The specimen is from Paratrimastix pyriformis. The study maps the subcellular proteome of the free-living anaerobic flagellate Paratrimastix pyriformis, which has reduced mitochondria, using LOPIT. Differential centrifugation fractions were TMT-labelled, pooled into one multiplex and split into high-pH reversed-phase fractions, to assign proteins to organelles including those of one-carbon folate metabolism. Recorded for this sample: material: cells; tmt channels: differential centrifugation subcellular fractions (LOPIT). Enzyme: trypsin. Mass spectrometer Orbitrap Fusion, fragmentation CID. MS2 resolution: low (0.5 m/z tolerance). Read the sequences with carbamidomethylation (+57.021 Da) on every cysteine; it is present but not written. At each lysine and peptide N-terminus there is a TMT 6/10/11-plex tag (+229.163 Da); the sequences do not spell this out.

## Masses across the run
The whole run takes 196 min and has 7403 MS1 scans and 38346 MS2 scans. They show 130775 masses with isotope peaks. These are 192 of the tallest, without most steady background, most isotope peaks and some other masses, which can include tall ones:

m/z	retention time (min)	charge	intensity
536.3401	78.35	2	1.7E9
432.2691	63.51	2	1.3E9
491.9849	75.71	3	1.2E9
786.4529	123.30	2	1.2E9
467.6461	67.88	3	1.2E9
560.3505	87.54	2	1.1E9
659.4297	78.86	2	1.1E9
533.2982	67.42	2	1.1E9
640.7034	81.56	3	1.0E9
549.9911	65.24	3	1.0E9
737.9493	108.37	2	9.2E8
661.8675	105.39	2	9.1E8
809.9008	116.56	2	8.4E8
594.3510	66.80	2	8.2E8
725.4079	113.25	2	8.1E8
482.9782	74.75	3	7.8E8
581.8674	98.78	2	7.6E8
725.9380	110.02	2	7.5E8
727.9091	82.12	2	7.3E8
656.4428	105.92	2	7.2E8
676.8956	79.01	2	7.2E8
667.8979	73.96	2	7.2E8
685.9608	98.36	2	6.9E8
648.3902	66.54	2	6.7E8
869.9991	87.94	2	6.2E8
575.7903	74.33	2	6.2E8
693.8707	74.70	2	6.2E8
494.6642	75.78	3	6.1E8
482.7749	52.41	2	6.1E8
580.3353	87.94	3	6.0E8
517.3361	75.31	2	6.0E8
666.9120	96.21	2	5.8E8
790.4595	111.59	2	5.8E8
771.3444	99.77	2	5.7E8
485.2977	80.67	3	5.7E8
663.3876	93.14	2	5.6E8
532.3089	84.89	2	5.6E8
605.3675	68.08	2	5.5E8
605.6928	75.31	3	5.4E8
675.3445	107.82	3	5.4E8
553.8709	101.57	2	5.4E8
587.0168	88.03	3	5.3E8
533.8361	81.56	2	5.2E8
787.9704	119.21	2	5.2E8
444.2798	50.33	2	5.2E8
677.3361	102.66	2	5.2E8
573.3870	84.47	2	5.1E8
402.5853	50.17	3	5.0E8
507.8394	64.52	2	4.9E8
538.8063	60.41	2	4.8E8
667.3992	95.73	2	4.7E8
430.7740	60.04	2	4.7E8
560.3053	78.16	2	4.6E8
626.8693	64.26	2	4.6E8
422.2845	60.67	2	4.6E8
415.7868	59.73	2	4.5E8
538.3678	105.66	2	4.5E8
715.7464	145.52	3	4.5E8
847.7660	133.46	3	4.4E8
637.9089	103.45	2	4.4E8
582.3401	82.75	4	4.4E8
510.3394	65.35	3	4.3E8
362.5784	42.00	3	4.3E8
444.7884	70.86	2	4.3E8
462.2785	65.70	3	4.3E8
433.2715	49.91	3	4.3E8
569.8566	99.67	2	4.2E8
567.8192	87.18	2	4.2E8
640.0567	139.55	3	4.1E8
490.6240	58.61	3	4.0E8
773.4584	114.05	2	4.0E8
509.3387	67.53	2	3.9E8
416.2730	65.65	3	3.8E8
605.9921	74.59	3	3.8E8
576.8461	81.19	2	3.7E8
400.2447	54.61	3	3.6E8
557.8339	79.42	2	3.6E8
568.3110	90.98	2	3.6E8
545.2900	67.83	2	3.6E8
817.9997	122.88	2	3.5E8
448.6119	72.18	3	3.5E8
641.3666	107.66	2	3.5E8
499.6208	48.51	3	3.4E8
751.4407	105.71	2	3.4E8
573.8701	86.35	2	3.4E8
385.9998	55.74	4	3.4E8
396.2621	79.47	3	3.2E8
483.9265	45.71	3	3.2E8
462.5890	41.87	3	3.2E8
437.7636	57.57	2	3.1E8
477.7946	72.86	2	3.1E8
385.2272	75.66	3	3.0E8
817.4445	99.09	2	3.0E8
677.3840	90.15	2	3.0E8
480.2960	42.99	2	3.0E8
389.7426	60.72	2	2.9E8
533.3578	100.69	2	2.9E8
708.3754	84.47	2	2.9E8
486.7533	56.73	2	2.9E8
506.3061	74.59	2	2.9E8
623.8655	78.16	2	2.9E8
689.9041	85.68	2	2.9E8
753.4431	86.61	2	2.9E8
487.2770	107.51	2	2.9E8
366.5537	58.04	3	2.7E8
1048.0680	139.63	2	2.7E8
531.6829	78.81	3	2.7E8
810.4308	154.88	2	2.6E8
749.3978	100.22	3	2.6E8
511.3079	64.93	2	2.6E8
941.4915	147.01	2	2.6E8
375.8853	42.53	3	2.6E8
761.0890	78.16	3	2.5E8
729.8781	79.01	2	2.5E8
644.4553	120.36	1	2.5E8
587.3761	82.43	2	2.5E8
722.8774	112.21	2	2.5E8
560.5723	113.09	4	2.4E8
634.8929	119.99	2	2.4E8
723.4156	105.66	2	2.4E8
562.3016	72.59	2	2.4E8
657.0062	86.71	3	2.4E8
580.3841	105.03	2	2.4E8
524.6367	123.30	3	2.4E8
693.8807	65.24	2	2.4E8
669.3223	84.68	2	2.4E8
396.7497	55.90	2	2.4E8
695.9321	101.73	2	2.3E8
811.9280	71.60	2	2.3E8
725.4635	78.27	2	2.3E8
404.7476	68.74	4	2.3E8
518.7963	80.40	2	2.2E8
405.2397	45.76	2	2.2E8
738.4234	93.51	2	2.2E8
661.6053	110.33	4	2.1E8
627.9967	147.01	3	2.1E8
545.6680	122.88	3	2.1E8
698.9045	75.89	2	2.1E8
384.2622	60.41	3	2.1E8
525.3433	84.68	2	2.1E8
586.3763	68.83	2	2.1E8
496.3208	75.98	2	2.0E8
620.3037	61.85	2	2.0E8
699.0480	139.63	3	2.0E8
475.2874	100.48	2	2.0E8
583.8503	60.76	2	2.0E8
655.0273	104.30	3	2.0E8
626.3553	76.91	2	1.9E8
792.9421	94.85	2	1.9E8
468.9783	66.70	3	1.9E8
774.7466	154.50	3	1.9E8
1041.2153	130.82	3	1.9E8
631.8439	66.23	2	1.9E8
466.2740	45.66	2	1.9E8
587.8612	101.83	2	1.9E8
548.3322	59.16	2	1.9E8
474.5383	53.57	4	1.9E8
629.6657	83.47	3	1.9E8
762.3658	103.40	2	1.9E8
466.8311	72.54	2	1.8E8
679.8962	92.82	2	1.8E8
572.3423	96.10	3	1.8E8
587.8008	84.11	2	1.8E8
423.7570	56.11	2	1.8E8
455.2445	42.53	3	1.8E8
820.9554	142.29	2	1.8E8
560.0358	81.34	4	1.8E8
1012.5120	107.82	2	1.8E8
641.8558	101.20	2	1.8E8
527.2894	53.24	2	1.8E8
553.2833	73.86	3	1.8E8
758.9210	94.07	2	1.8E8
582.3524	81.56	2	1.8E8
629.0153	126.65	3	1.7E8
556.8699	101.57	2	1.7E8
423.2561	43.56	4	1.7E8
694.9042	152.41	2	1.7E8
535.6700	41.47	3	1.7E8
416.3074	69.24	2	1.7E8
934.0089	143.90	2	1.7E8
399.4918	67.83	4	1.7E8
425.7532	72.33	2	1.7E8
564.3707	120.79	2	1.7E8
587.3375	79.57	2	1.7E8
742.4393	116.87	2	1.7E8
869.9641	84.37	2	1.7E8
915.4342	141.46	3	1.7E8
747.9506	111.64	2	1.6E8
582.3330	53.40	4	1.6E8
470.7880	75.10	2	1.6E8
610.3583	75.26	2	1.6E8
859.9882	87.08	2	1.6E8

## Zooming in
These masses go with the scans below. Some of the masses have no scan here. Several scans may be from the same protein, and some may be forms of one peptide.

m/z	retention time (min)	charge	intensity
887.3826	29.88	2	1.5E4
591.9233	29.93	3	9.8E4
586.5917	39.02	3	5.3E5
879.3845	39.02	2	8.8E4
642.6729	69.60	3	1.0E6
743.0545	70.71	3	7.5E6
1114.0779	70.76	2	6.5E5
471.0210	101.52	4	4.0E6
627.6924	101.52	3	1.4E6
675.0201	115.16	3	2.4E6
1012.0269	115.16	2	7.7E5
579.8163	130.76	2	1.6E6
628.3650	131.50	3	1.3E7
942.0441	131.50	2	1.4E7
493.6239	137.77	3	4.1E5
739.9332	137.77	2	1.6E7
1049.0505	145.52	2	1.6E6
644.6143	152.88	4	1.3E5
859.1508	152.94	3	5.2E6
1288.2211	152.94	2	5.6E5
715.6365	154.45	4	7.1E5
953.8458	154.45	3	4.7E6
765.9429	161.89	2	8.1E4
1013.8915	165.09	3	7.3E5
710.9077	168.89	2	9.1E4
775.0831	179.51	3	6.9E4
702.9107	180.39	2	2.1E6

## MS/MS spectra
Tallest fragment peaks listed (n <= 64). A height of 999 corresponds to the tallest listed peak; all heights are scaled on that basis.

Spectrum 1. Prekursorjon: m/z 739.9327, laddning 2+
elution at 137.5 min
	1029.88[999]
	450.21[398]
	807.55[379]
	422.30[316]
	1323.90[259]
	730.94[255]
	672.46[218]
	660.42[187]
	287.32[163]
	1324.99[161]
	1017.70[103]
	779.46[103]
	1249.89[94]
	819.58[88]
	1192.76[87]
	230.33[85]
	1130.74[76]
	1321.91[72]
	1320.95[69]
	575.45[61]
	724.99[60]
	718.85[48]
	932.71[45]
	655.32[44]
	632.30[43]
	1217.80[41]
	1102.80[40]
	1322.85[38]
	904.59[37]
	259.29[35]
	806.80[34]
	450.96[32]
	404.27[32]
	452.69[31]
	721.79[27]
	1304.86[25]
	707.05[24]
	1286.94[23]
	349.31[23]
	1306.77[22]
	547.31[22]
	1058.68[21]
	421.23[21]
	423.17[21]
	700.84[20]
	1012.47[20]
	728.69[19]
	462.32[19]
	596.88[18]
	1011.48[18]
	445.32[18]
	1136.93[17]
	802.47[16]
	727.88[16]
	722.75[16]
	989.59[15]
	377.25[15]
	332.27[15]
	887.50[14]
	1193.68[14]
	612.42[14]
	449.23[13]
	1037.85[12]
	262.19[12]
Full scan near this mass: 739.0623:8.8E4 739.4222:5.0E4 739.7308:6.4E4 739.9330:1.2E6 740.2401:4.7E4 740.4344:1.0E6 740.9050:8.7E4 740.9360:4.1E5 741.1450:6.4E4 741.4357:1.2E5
Peaks accounted for: y2 +SR 262.19, y3 +S 349.31, y4 +L 462.32, y5 +L 575.45, y6 +P 672.46, y7 +F 819.58, y8 +L 932.71, y9 +P 1029.88, y10 +Y 1192.76, b1 +G 287.32, b2 +Y 450.21, b3 +P 547.31, b4 +L 660.42, b5 +F 807.55, b6 +P 904.59, b7 +L 1017.70, b8 +L 1130.74, b9 +S 1217.80, b10 +S 1304.86, b10-H2O 1286.94, a1 259.29, a2 422.30, a5 779.46, a8 1102.80, parent-H2O^2+ 730.94, y10 isotope 1193.68
Best hit: GYPLFPLLSSR (99%)

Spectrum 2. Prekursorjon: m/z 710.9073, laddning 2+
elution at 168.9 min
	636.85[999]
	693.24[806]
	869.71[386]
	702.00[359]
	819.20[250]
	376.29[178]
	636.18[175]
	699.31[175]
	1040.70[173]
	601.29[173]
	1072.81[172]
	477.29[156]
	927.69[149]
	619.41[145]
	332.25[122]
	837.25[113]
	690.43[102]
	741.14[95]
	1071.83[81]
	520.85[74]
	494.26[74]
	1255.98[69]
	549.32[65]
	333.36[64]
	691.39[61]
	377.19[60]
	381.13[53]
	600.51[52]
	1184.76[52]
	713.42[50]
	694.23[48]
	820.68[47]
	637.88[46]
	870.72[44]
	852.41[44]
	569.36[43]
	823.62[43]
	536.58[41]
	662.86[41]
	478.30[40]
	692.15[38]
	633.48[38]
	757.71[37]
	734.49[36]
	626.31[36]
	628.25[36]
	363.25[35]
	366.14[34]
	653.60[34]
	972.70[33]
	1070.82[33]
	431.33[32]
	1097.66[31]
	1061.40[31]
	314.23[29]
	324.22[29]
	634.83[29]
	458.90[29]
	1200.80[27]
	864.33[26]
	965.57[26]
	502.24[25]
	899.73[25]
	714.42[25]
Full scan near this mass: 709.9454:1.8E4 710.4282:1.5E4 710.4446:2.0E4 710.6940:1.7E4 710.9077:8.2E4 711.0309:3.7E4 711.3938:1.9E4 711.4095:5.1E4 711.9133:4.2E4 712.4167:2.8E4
Peaks accounted for: y3 +SAM(+15.99) 324.22, y4 +G 381.13, y5 +L 494.26, y9 852.41, y10 +L 965.57, b3 +LLL 569.36, b7 927.69, b8 +L 1040.70, b9 +G 1097.66, b10 +S 1184.76, b11 +A 1255.98, y4-H2O 363.25, y5-NH3 477.29, parent-H2O^2+ 702.00, y5-NH3 isotope 478.30
Best hit: LLLGGPFLGSAM(+15.99) (90%)

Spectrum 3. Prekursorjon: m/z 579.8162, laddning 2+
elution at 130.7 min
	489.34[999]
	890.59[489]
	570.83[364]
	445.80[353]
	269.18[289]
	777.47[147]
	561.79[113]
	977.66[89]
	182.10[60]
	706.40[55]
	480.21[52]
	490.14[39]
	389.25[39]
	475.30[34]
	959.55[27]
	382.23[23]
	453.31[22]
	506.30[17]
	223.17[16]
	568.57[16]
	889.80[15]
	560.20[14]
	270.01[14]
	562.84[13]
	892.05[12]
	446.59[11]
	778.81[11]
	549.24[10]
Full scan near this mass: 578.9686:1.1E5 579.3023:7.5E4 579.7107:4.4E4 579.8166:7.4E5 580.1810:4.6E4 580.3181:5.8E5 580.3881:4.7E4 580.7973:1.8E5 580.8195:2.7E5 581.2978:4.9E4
Peaks accounted for: y1 +Y 182.10, y2 +S 269.18, y3 +L 382.23, y4 +A 453.31, b2 +YL 506.30, b4 +AE 706.40, b5 +A 777.47, b6 +L 890.59, b7 +S 977.66, b7-H2O 959.55, parent-H2O^2+ 570.83
Best hit: YLAEALSY (99%)

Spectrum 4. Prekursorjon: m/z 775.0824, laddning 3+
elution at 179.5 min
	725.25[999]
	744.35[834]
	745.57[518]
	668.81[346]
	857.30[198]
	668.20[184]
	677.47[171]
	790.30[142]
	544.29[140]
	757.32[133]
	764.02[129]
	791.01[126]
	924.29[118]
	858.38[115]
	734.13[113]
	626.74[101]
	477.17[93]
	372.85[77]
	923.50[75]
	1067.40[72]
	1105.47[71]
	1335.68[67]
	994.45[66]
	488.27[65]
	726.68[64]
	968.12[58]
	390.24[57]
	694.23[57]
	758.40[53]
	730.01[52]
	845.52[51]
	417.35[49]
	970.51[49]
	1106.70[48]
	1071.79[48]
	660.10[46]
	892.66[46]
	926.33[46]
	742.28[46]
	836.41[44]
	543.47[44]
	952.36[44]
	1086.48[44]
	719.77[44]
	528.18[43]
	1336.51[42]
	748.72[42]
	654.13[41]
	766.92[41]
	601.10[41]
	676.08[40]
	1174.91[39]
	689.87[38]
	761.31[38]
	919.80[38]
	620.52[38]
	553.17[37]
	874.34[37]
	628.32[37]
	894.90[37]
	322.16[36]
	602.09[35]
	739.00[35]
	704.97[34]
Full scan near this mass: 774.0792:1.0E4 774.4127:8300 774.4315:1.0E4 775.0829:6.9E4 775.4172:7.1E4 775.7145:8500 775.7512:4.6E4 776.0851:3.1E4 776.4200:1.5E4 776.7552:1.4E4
Peaks accounted for: y4 390.24, y5 +S 477.17, y8 +PAV 744.35, y9 +I 857.30, y10 +L 970.51, b4 790.30, b7 +DSL 1105.47, b8^2+ +F 626.74, b9^2+ +T 677.47, b10^2+ +L 734.13, b14^2+ 924.29, b9-H2O^2+ 668.81, b10-H2O^2+ or b10-NH3^2+ 725.25, y9 isotope 858.38
Best hit: TICWDSLFTLIPAVSAGSR (90%)

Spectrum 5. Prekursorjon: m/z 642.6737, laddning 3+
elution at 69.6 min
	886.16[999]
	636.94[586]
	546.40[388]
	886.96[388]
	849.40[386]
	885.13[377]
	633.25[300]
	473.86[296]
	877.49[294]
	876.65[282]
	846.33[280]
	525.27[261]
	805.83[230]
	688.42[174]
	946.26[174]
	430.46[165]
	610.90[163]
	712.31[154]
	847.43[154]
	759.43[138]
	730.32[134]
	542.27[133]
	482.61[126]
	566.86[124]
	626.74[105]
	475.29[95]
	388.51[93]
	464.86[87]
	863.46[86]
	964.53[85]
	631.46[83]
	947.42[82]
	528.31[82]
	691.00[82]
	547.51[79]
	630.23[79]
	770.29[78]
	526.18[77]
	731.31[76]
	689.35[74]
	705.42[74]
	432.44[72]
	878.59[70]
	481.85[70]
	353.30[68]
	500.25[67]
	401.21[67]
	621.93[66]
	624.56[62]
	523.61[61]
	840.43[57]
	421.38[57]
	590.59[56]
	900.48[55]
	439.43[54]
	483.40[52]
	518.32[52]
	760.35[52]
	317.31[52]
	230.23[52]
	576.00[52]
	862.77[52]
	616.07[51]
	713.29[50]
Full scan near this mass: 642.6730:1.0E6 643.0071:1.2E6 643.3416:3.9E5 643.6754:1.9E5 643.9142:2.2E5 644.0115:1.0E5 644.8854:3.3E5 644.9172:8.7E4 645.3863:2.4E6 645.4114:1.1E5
Peaks accounted for: y4 542.27, y5 +Y 705.42, y5^2+ 353.30, y7 +SA 863.46, y8^2+ +V 481.85, y12^2+ 691.00, y15^2+ +ASA 805.83, b1 +S 317.31, b3 +AS 475.29, b4 +A 546.40, b6 +PS 730.32, b7 +F 877.49, b8 +S 964.53, b8^2+ 482.61, b10^2+ +VS 576.00, b15^2+ 876.65, y5-NH3 688.42, y6-NH3 759.43, y7-NH3 846.33, b4-H2O 528.31, b6-H2O 712.31, b8-H2O^2+ 473.86, b10-H2O^2+ 566.86, y9^2+ or y4-NH3 525.27, parent-H2O^3+ 636.94, b4 isotope 547.51, y5-NH3 isotope 689.35, b6-H2O isotope 713.29, b6 isotope 731.31, y6-NH3 isotope 760.35, y7-NH3 isotope 847.43, b7 isotope 878.59
Best hit: SASAPSFSVSAYPNRR (99%)

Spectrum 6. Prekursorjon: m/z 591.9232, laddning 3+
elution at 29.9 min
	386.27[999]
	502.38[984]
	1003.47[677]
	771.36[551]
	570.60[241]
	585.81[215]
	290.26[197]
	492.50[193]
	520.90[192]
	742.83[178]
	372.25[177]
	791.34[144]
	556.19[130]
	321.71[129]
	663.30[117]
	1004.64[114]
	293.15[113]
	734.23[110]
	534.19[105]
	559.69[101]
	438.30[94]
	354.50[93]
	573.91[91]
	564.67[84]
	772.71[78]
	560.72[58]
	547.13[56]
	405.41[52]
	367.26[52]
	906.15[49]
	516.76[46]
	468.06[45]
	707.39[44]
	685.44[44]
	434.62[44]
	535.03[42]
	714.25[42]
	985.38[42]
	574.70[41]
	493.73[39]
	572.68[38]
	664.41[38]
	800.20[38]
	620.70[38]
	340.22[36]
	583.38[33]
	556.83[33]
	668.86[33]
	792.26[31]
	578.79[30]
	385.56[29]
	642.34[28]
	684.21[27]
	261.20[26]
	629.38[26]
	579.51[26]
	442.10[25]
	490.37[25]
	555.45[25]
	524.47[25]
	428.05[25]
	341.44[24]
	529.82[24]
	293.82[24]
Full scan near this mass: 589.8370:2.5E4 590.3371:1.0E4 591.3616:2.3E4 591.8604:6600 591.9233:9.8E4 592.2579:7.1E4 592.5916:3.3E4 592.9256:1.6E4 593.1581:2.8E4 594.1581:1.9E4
Peaks accounted for: y2 +DR 290.26, y4 +ED 534.19, y5 +E 663.30, y6 +A 734.23, y7 +G 791.34, y9 +PD 1003.47, y9^2+ 502.38, y12^2+ +M(+15.99)GE 668.86, b1 +H 367.26, b2 +A 438.30, b3^2+ +M(+15.99) 293.15, b4 +G 642.34, b4^2+ 321.71, b5 +E 771.36, b5^2+ 386.27, b7^2+ +PD 492.50, b8^2+ +G 520.90, b9^2+ +A 556.19, b11^2+ +EE 685.44, b12^2+ +D 742.83, y9-H2O 985.38, y4 isotope 535.03, y5 isotope 664.41, y7 isotope 792.26, y9 isotope 1004.64
Best hit: HAM(+15.99)GEPDGAEEDDR (99%)

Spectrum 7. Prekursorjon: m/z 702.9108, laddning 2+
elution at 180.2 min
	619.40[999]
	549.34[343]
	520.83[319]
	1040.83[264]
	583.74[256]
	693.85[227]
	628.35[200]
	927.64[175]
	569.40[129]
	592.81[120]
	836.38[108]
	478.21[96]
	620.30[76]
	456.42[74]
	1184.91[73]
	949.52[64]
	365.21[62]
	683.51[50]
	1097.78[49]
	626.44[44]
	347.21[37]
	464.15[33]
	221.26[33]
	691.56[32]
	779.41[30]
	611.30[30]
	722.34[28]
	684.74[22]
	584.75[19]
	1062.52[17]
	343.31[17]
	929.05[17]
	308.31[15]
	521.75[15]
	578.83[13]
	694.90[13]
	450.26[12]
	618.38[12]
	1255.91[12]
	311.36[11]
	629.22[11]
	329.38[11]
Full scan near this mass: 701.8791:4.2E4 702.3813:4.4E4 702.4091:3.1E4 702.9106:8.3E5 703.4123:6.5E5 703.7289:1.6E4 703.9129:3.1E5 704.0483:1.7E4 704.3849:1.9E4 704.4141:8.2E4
Compared with scan 2, this peptide measures about 15.99 Da lighter. The peaks in common include scan 2's b3, b7, b8, b9 and b10. Shifted by that mass: scan 2's y4 to 365.21, y5 to 478.21, y9 to 836.38, y10 to 949.52.
Peaks accounted for: y2 +AM 221.26, y4 +GS 365.21, y5 +L 478.21, y7 +PF 722.34, y8 +G 779.41, y9 +G 836.38, y10 +L 949.52, b1 +L 343.31, b2 +L 456.42, b3 +L 569.40, b4 +G 626.44, b5 +G 683.51, b7 +PF 927.64, b8 +L 1040.83, b9 +G 1097.78, b10 +S 1184.91, y4-H2O 347.21, parent-H2O^2+ 693.85
Best hit: LLLGGPFLGSAM (99%)

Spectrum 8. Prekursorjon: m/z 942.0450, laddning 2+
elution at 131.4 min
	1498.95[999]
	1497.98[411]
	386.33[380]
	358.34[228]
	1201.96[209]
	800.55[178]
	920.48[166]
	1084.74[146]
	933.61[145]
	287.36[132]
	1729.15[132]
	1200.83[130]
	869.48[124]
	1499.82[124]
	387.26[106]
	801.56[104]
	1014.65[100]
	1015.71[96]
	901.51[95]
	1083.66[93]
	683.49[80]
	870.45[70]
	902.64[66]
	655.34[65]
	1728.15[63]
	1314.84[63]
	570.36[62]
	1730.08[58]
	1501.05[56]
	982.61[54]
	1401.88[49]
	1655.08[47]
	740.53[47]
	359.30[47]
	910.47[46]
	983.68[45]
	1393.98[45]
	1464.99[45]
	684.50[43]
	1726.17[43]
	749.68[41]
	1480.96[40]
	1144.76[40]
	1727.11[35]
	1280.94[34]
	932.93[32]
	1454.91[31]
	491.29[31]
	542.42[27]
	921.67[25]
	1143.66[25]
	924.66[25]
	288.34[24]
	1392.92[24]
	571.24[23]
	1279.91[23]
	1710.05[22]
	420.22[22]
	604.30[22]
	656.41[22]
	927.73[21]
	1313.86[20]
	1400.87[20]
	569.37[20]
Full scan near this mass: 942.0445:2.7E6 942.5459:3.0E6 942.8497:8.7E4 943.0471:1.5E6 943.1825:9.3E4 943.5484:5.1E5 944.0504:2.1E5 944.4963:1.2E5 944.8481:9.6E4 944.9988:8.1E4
Peaks accounted for: y4 420.22, y5 +A 491.29, y6 +L 604.30, y8 +PV 800.55, y9 +T 901.51, y10 +L 1014.65, y11 +E 1143.66, y12 +G 1200.83, y13 +L 1313.86, y14 +S 1400.87, y15 +P 1497.98, y15^2+ 749.68, b1 +G 287.36, b2 +V 386.33, b4 +PS 570.36, b5 +L 683.49, b6 +G 740.53, b7 +E 869.48, b8 +L 982.61, b9 +T 1083.66, b11 +PV 1279.91, b12 +L 1392.92, y15-NH3 1480.96, a2 358.34, a4 542.42, b2 isotope 387.26, b4 isotope 571.24, b5 isotope 684.50, y8 isotope 801.56, b7 isotope 870.45, y9 isotope 902.64
Best hit: GVPSLGELTPVLASTGR (99%)

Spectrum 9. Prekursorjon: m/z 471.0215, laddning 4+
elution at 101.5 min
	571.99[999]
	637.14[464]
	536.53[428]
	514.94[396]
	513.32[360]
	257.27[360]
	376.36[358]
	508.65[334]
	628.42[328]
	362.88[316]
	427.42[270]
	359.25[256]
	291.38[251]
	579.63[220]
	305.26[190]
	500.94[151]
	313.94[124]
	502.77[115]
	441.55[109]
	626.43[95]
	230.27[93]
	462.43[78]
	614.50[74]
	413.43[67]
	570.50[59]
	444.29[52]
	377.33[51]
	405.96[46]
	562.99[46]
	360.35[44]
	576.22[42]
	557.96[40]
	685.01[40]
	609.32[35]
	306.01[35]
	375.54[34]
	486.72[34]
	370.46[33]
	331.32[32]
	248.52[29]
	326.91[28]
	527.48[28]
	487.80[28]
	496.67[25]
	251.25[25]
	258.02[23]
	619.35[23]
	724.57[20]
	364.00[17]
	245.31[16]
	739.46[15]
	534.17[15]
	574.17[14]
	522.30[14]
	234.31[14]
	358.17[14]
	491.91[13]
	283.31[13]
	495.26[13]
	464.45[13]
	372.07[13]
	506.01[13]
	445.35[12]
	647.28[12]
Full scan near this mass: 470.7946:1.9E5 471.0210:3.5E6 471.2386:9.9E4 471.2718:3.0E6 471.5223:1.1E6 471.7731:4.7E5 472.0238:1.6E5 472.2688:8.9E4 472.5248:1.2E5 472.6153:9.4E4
Peaks accounted for: y1 +K 376.36, y2 +H 513.32, y2^2+ 257.27, y3 +L 626.43, y3^2+ 313.94, y6^2+ +AAI 441.55, y7^2+ +F 514.94, y8^2+ +E 579.63, y9^2+ +D 637.14, y11^3+ +LH 508.65, b1 +E 359.25, b3^2+ +LH 305.26, b4^2+ +D 362.88, b5^2+ +E 427.42, b6^2+ +F 500.94, b7^2+ +A 536.53, b8^2+ +A 571.99, b9^2+ +I 628.42, b10^2+ +L 685.01, a1 331.32, a2 444.29, b1 isotope 360.35, y1 isotope 377.33
Best hit: ELHDEFAAILHK (99%)

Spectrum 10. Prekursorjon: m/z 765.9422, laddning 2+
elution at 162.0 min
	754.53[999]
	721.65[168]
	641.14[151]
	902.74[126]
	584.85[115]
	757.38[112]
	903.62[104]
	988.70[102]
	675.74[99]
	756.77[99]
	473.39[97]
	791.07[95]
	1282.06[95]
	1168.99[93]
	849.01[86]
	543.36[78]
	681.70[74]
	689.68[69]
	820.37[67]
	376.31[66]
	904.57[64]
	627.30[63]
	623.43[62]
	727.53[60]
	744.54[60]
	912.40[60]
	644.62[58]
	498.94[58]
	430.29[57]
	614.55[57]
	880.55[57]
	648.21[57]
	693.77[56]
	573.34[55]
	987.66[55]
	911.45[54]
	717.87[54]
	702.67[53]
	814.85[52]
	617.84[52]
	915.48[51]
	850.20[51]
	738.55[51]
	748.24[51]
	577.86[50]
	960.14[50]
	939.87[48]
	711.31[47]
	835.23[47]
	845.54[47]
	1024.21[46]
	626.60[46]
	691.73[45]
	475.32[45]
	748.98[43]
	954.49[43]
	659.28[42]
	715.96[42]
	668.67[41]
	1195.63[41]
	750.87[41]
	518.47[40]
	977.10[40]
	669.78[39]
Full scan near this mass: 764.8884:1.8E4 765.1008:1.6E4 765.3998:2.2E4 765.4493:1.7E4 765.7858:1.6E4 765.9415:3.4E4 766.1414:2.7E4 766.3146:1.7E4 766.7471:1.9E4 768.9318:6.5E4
Peaks accounted for: y10 988.70, b5 727.53, b7 +VL 939.87, b10 +TGA 1168.99, b11 +L 1282.06, y5-H2O 473.39, parent-H2O^2+ 757.38
Best hit: LTVPSVLTGALCA (70%); other (30%)

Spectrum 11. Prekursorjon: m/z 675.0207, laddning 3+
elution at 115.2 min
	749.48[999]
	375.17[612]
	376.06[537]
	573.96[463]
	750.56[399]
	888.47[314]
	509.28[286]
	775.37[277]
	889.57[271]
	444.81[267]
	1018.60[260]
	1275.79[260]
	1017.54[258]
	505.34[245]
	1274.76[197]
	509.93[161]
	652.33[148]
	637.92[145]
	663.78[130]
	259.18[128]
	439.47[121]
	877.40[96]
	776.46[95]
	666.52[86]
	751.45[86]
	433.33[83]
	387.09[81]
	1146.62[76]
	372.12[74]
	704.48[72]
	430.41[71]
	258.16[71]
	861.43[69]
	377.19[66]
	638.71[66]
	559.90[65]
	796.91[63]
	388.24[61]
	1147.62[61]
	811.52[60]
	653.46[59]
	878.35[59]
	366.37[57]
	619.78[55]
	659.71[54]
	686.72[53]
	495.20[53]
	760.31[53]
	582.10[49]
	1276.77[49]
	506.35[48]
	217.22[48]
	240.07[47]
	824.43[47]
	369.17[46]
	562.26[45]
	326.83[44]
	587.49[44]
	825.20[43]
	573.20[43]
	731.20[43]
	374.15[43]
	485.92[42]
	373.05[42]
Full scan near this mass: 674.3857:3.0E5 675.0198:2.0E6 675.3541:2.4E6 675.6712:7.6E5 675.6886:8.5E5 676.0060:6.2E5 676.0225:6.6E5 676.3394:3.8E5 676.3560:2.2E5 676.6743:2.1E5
Peaks accounted for: y2 +EK 505.34, y3 +F 652.33, y3^2+ 326.83, y4 +P 749.48, y4^2+ 375.17, y5 +Q 877.40, y5^2+ 439.47, b4 704.48, b5 +A 775.37, b6 +L 888.47, b6^2+ 444.81, b7 +E 1017.54, b7^2+ 509.28, b8 +E 1146.62, b8^2+ 573.96, b9 +Q 1274.76, b9^2+ 637.92, y2 isotope 506.35, y3 isotope 653.46, y4 isotope 750.56, b5 isotope 776.46, y5 isotope 878.35, b8 isotope 1147.62
Best hit: EVDMALEEQPFEK (99%)

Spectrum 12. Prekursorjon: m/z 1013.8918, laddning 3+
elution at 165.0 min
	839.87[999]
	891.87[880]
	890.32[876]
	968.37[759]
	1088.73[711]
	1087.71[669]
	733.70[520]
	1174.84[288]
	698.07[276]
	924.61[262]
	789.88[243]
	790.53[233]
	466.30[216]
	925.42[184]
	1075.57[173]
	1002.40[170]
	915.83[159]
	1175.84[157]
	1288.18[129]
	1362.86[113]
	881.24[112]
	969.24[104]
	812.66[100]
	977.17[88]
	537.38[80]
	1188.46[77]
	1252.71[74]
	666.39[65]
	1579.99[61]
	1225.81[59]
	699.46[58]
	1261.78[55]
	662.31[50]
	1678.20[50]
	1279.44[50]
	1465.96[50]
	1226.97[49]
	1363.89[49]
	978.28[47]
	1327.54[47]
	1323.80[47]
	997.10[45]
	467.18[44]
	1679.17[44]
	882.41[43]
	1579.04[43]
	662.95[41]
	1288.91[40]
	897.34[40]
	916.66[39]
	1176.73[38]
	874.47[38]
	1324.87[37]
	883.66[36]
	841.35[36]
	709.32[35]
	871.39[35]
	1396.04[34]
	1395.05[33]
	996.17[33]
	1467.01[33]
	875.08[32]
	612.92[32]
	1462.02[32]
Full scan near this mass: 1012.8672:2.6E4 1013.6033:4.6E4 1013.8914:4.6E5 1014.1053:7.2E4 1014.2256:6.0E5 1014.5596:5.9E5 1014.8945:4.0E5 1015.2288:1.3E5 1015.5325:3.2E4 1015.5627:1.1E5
Peaks accounted for: none
Best hit: unassigned

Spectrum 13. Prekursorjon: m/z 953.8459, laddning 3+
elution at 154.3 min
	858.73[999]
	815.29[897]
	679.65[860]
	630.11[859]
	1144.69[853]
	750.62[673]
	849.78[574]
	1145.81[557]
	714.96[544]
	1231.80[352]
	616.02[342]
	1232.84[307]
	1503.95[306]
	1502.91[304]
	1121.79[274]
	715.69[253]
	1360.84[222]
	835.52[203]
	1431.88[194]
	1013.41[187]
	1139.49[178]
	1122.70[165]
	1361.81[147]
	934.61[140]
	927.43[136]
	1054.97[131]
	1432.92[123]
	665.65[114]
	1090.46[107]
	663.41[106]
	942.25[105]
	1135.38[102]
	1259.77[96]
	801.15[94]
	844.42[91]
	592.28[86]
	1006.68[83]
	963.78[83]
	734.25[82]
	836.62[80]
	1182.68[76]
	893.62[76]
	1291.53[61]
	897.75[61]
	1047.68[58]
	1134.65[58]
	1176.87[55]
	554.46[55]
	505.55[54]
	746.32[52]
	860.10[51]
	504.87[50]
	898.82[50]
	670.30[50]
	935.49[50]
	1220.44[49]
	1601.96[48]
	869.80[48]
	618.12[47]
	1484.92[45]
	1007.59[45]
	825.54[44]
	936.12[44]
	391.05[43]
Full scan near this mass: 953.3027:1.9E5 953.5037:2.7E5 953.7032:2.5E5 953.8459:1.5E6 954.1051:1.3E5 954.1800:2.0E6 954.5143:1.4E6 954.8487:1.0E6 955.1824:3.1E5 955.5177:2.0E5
Peaks accounted for: y5 592.28, y6 +A 663.41, y8 +TA 835.52, y9 +V 934.61, y10 +I 1047.68, y11 +P 1144.69, y12 +S 1231.80, y13 +E 1360.84, y14 +A 1431.88, y15 +A 1502.91, y16 +V 1601.96, y18^2+ +DH 927.43, b5 893.62, b6 +L 1006.68, b7 +D 1121.79, b8^2+ +H 630.11, b9^2+ +V 679.65, b10^2+ +A 714.96, b11^2+ +A 750.62, b12^2+ +E 815.29, b13^2+ +S 858.73, b15^2+ +PI 963.78, b16^2+ +V 1013.41, b19^2+ +TAA 1134.65, y15-H2O 1484.92, b13-H2O^2+ 849.78, b17-H2O^2+ 1054.97, b18-H2O^2+ 1090.46, y8 isotope 836.62, y9 isotope 935.49, b6 isotope 1007.59, b7 isotope 1122.70, y11 isotope 1145.81, y12 isotope 1232.84, y13 isotope 1361.81, y14 isotope 1432.92, y15 isotope 1503.95
Best hit: LFQQFLDHVAAESPIVTAATQSTR (99%)

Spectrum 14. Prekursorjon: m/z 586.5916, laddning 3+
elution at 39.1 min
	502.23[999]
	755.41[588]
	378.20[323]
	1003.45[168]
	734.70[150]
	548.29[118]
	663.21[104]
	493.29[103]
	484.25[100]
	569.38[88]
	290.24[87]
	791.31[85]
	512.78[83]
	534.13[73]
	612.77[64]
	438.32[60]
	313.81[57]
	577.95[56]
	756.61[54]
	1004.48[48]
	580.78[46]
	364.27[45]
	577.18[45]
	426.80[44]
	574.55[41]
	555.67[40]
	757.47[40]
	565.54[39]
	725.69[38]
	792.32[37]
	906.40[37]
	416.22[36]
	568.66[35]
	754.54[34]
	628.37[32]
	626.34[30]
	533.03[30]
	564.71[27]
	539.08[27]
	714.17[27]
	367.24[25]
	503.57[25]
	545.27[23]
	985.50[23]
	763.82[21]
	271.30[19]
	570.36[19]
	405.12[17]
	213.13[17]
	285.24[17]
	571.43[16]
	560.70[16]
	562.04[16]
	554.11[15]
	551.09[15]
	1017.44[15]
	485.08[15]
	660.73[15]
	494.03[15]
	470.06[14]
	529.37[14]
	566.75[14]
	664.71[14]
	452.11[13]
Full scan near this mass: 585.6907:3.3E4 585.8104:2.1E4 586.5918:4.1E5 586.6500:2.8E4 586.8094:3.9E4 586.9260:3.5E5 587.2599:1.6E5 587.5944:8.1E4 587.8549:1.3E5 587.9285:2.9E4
Compared with scan 6, the neutral mass is about 15.99 Da lighter. Shared peaks include scan 6's b1, b2, y2, y5, y7, y9 and y9^2+. Moved by the same mass, divided by the ion's charge: that scan's b4 to 626.34, b4^2+ to 313.81, b5 to 755.41, b5^2+ to 378.20, b7^2+ to 484.25.
Peaks accounted for: y2 +DR 290.24, y5 +EED 663.21, y7 +GA 791.31, y8 +D 906.40, y9 +P 1003.45, y9^2+ 502.23, b1 +H 367.24, b2 +A 438.32, b3 +M 569.38, b4 +G 626.34, b4^2+ 313.81, b5 +E 755.41, b5^2+ 378.20, b6^2+ +P 426.80, b7^2+ +D 484.25, b8^2+ +G 512.78, b9^2+ +A 548.29, b10^2+ +E 612.77, b12^2+ +ED 734.70, y9-H2O^2+ 493.29, b3 isotope 570.36, y9 isotope 1004.48
Best hit: HAMGEPDGAEEDDR (99%)

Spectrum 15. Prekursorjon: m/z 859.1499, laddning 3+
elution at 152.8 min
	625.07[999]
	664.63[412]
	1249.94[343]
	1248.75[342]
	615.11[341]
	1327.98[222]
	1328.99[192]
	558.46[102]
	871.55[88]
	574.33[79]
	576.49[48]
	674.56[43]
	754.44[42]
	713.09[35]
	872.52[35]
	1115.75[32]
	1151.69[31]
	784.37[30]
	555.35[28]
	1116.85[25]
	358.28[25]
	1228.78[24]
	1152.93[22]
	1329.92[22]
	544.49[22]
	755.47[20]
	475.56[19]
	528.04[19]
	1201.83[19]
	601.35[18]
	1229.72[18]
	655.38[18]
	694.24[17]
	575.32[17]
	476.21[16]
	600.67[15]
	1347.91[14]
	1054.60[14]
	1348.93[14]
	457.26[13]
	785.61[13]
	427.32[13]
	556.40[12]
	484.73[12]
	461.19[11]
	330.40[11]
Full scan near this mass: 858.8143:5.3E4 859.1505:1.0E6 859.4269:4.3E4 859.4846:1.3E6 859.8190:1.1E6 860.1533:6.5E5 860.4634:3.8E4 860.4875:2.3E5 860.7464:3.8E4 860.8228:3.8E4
Peaks accounted for: y5 555.35, y11^2+ 576.49, y12 +P 1248.75, y12^2+ 625.07, y13^2+ +V 674.56, b4 574.33, b6 +PL 784.37, b7 +S 871.55, b9 +PF 1115.75, b9^2+ 558.46, b10 +I 1228.78, b10^2+ 615.11, b11 +V 1327.98, b11^2+ 664.63, b12^2+ +P 713.09, b4 isotope 575.32, b7 isotope 872.52, b9 isotope 1116.85, b10 isotope 1229.72, b11 isotope 1328.99
Best hit: SGSLPLSPFIVPPPASEDPIAVR (90%)

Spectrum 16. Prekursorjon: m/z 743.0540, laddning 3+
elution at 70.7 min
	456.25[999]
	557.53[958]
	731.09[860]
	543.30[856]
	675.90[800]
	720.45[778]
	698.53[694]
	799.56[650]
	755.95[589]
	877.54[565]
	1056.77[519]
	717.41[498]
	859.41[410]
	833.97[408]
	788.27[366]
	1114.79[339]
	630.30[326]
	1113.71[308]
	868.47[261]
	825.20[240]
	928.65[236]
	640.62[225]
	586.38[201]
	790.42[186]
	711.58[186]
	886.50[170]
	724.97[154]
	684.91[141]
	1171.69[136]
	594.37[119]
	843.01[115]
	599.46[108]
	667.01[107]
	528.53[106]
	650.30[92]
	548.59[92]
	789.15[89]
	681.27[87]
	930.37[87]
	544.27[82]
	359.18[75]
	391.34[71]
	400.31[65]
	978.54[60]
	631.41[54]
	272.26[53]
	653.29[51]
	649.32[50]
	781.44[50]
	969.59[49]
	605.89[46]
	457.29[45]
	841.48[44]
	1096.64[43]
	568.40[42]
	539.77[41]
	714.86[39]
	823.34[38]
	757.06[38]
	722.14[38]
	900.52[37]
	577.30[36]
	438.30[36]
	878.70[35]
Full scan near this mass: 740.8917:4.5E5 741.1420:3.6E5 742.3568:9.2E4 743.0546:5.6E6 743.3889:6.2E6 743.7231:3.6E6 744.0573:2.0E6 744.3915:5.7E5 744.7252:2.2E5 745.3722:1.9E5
Peaks accounted for: y2 +PR 272.26, y4 +PS 456.25, y5 +S 543.30, y6 +S 630.30, y7 +S 717.41, y8 +A 788.27, y9 +A 859.41, y10 +A 930.37, y12 +PS 1114.79, y13 +G 1171.69, y13^2+ 586.38, y14^2+ +Q 650.30, y15^2+ +E 714.86, b2 +AV 400.31, b3 +Q 528.53, b4 +A 599.46, b5 +V 698.53, b7 +TE 928.65, b8 +Q 1056.77, b9 +G 1113.71, b10^2+ +P 605.89, b11^2+ +S 649.32, b12^2+ +A 684.91, b13^2+ +A 720.45, b14^2+ +A 755.95, b16^2+ +SS 843.01, b17^2+ +S 886.50, b19^2+ +PS 978.54, y4-H2O 438.30, y13-H2O^2+ 577.30, b6-H2O 781.44, b11-H2O^2+ 640.62, b12-H2O^2+ 675.90, b13-H2O^2+ 711.58, b15-H2O^2+ 790.42, b16-H2O^2+ 833.97, b17-H2O^2+ 877.54, b19-H2O^2+ 969.59, b9^2+ or y12^2+ 557.53, b6 or b15^2+ 799.56, y4 isotope 457.29, y5 isotope 544.27, y6 isotope 631.41, y8 isotope 789.15
Best hit: AVQAVTEQGPSAAASSSPSPR (99%)

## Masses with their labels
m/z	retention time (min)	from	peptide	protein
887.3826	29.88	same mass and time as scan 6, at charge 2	HAM(+15.99)GEPDGAEEDDR	DUF4139 domain-containing protein (A0ABQ8UQN0)
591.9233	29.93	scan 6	HAM(+15.99)GEPDGAEEDDR	DUF4139 domain-containing protein (A0ABQ8UQN0)
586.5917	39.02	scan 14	HAMGEPDGAEEDDR	DUF4139 domain-containing protein (A0ABQ8UQN0)
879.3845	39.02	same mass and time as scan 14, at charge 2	HAMGEPDGAEEDDR	DUF4139 domain-containing protein (A0ABQ8UQN0)
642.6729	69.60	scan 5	SASAPSFSVSAYPNRR	Uncharacterized protein (A0ABQ8U5H4)
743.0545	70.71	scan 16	AVQAVTEQGPSAAASSSPSPR	Uncharacterized protein (A0ABQ8U5H4)
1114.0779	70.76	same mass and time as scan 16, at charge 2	AVQAVTEQGPSAAASSSPSPR	Uncharacterized protein (A0ABQ8U5H4)
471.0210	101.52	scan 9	ELHDEFAAILHK	Uncharacterized protein (A0ABQ8U5H4)
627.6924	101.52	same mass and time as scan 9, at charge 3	ELHDEFAAILHK	Uncharacterized protein (A0ABQ8U5H4)
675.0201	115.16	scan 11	EVDMALEEQPFEK	DUF4139 domain-containing protein (A0ABQ8UQN0)
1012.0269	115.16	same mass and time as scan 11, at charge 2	EVDMALEEQPFEK	DUF4139 domain-containing protein (A0ABQ8UQN0)
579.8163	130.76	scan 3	YLAEALSY	Uncharacterized protein (A0ABQ8U5H4)
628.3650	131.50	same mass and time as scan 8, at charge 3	GVPSLGELTPVLASTGR	Uncharacterized protein (A0ABQ8U5H4)
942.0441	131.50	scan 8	GVPSLGELTPVLASTGR	Uncharacterized protein (A0ABQ8U5H4)
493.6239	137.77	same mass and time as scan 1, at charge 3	GYPLFPLLSSR	Uncharacterized protein (A0ABQ8U5H4)
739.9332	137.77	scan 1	GYPLFPLLSSR	Uncharacterized protein (A0ABQ8U5H4)
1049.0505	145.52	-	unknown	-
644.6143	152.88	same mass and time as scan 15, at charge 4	SGSLPLSPFIVPPPASEDPIAVR	Uncharacterized protein (A0ABQ8U5H4)
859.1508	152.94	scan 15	SGSLPLSPFIVPPPASEDPIAVR	Uncharacterized protein (A0ABQ8U5H4)
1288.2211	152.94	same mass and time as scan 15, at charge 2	SGSLPLSPFIVPPPASEDPIAVR	Uncharacterized protein (A0ABQ8U5H4)
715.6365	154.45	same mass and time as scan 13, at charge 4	LFQQFLDHVAAESPIVTAATQSTR	Uncharacterized protein (A0ABQ8U5H4)
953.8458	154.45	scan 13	LFQQFLDHVAAESPIVTAATQSTR	Uncharacterized protein (A0ABQ8U5H4)
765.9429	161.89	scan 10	LTVPSVLTGALCA (uncertain)	Uncharacterized protein (A0ABQ8U5H4), if the peptide is right
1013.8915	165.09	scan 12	unknown	-
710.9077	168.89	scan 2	LLLGGPFLGSAM(+15.99)	Uncharacterized protein (A0ABQ8U5H4)
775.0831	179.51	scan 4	TICWDSLFTLIPAVSAGSR	Uncharacterized protein (A0ABQ8U5H4)
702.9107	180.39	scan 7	LLLGGPFLGSAM	Uncharacterized protein (A0ABQ8U5H4)

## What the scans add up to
- Scans 1, 2, 3, 4, 5, 7, 8, 9, 13, 15 and 16: 10 peptides of Uncharacterized protein (PAPYR_10654, A0ABQ8U5H4). These scans cover residues 61-79, 87-110, 205-212, 218-234, 242-252, 340-351, 583-621, 864-875 and 1433-1453 of its 2111 residues. Scan 10 may belong here too.
- Scans 6, 11 and 14: 2 peptides of DUF4139 domain-containing protein (PAPYR_3063, A0ABQ8UQN0). These scans cover residues 169-181 and 185-198 of its 623 residues.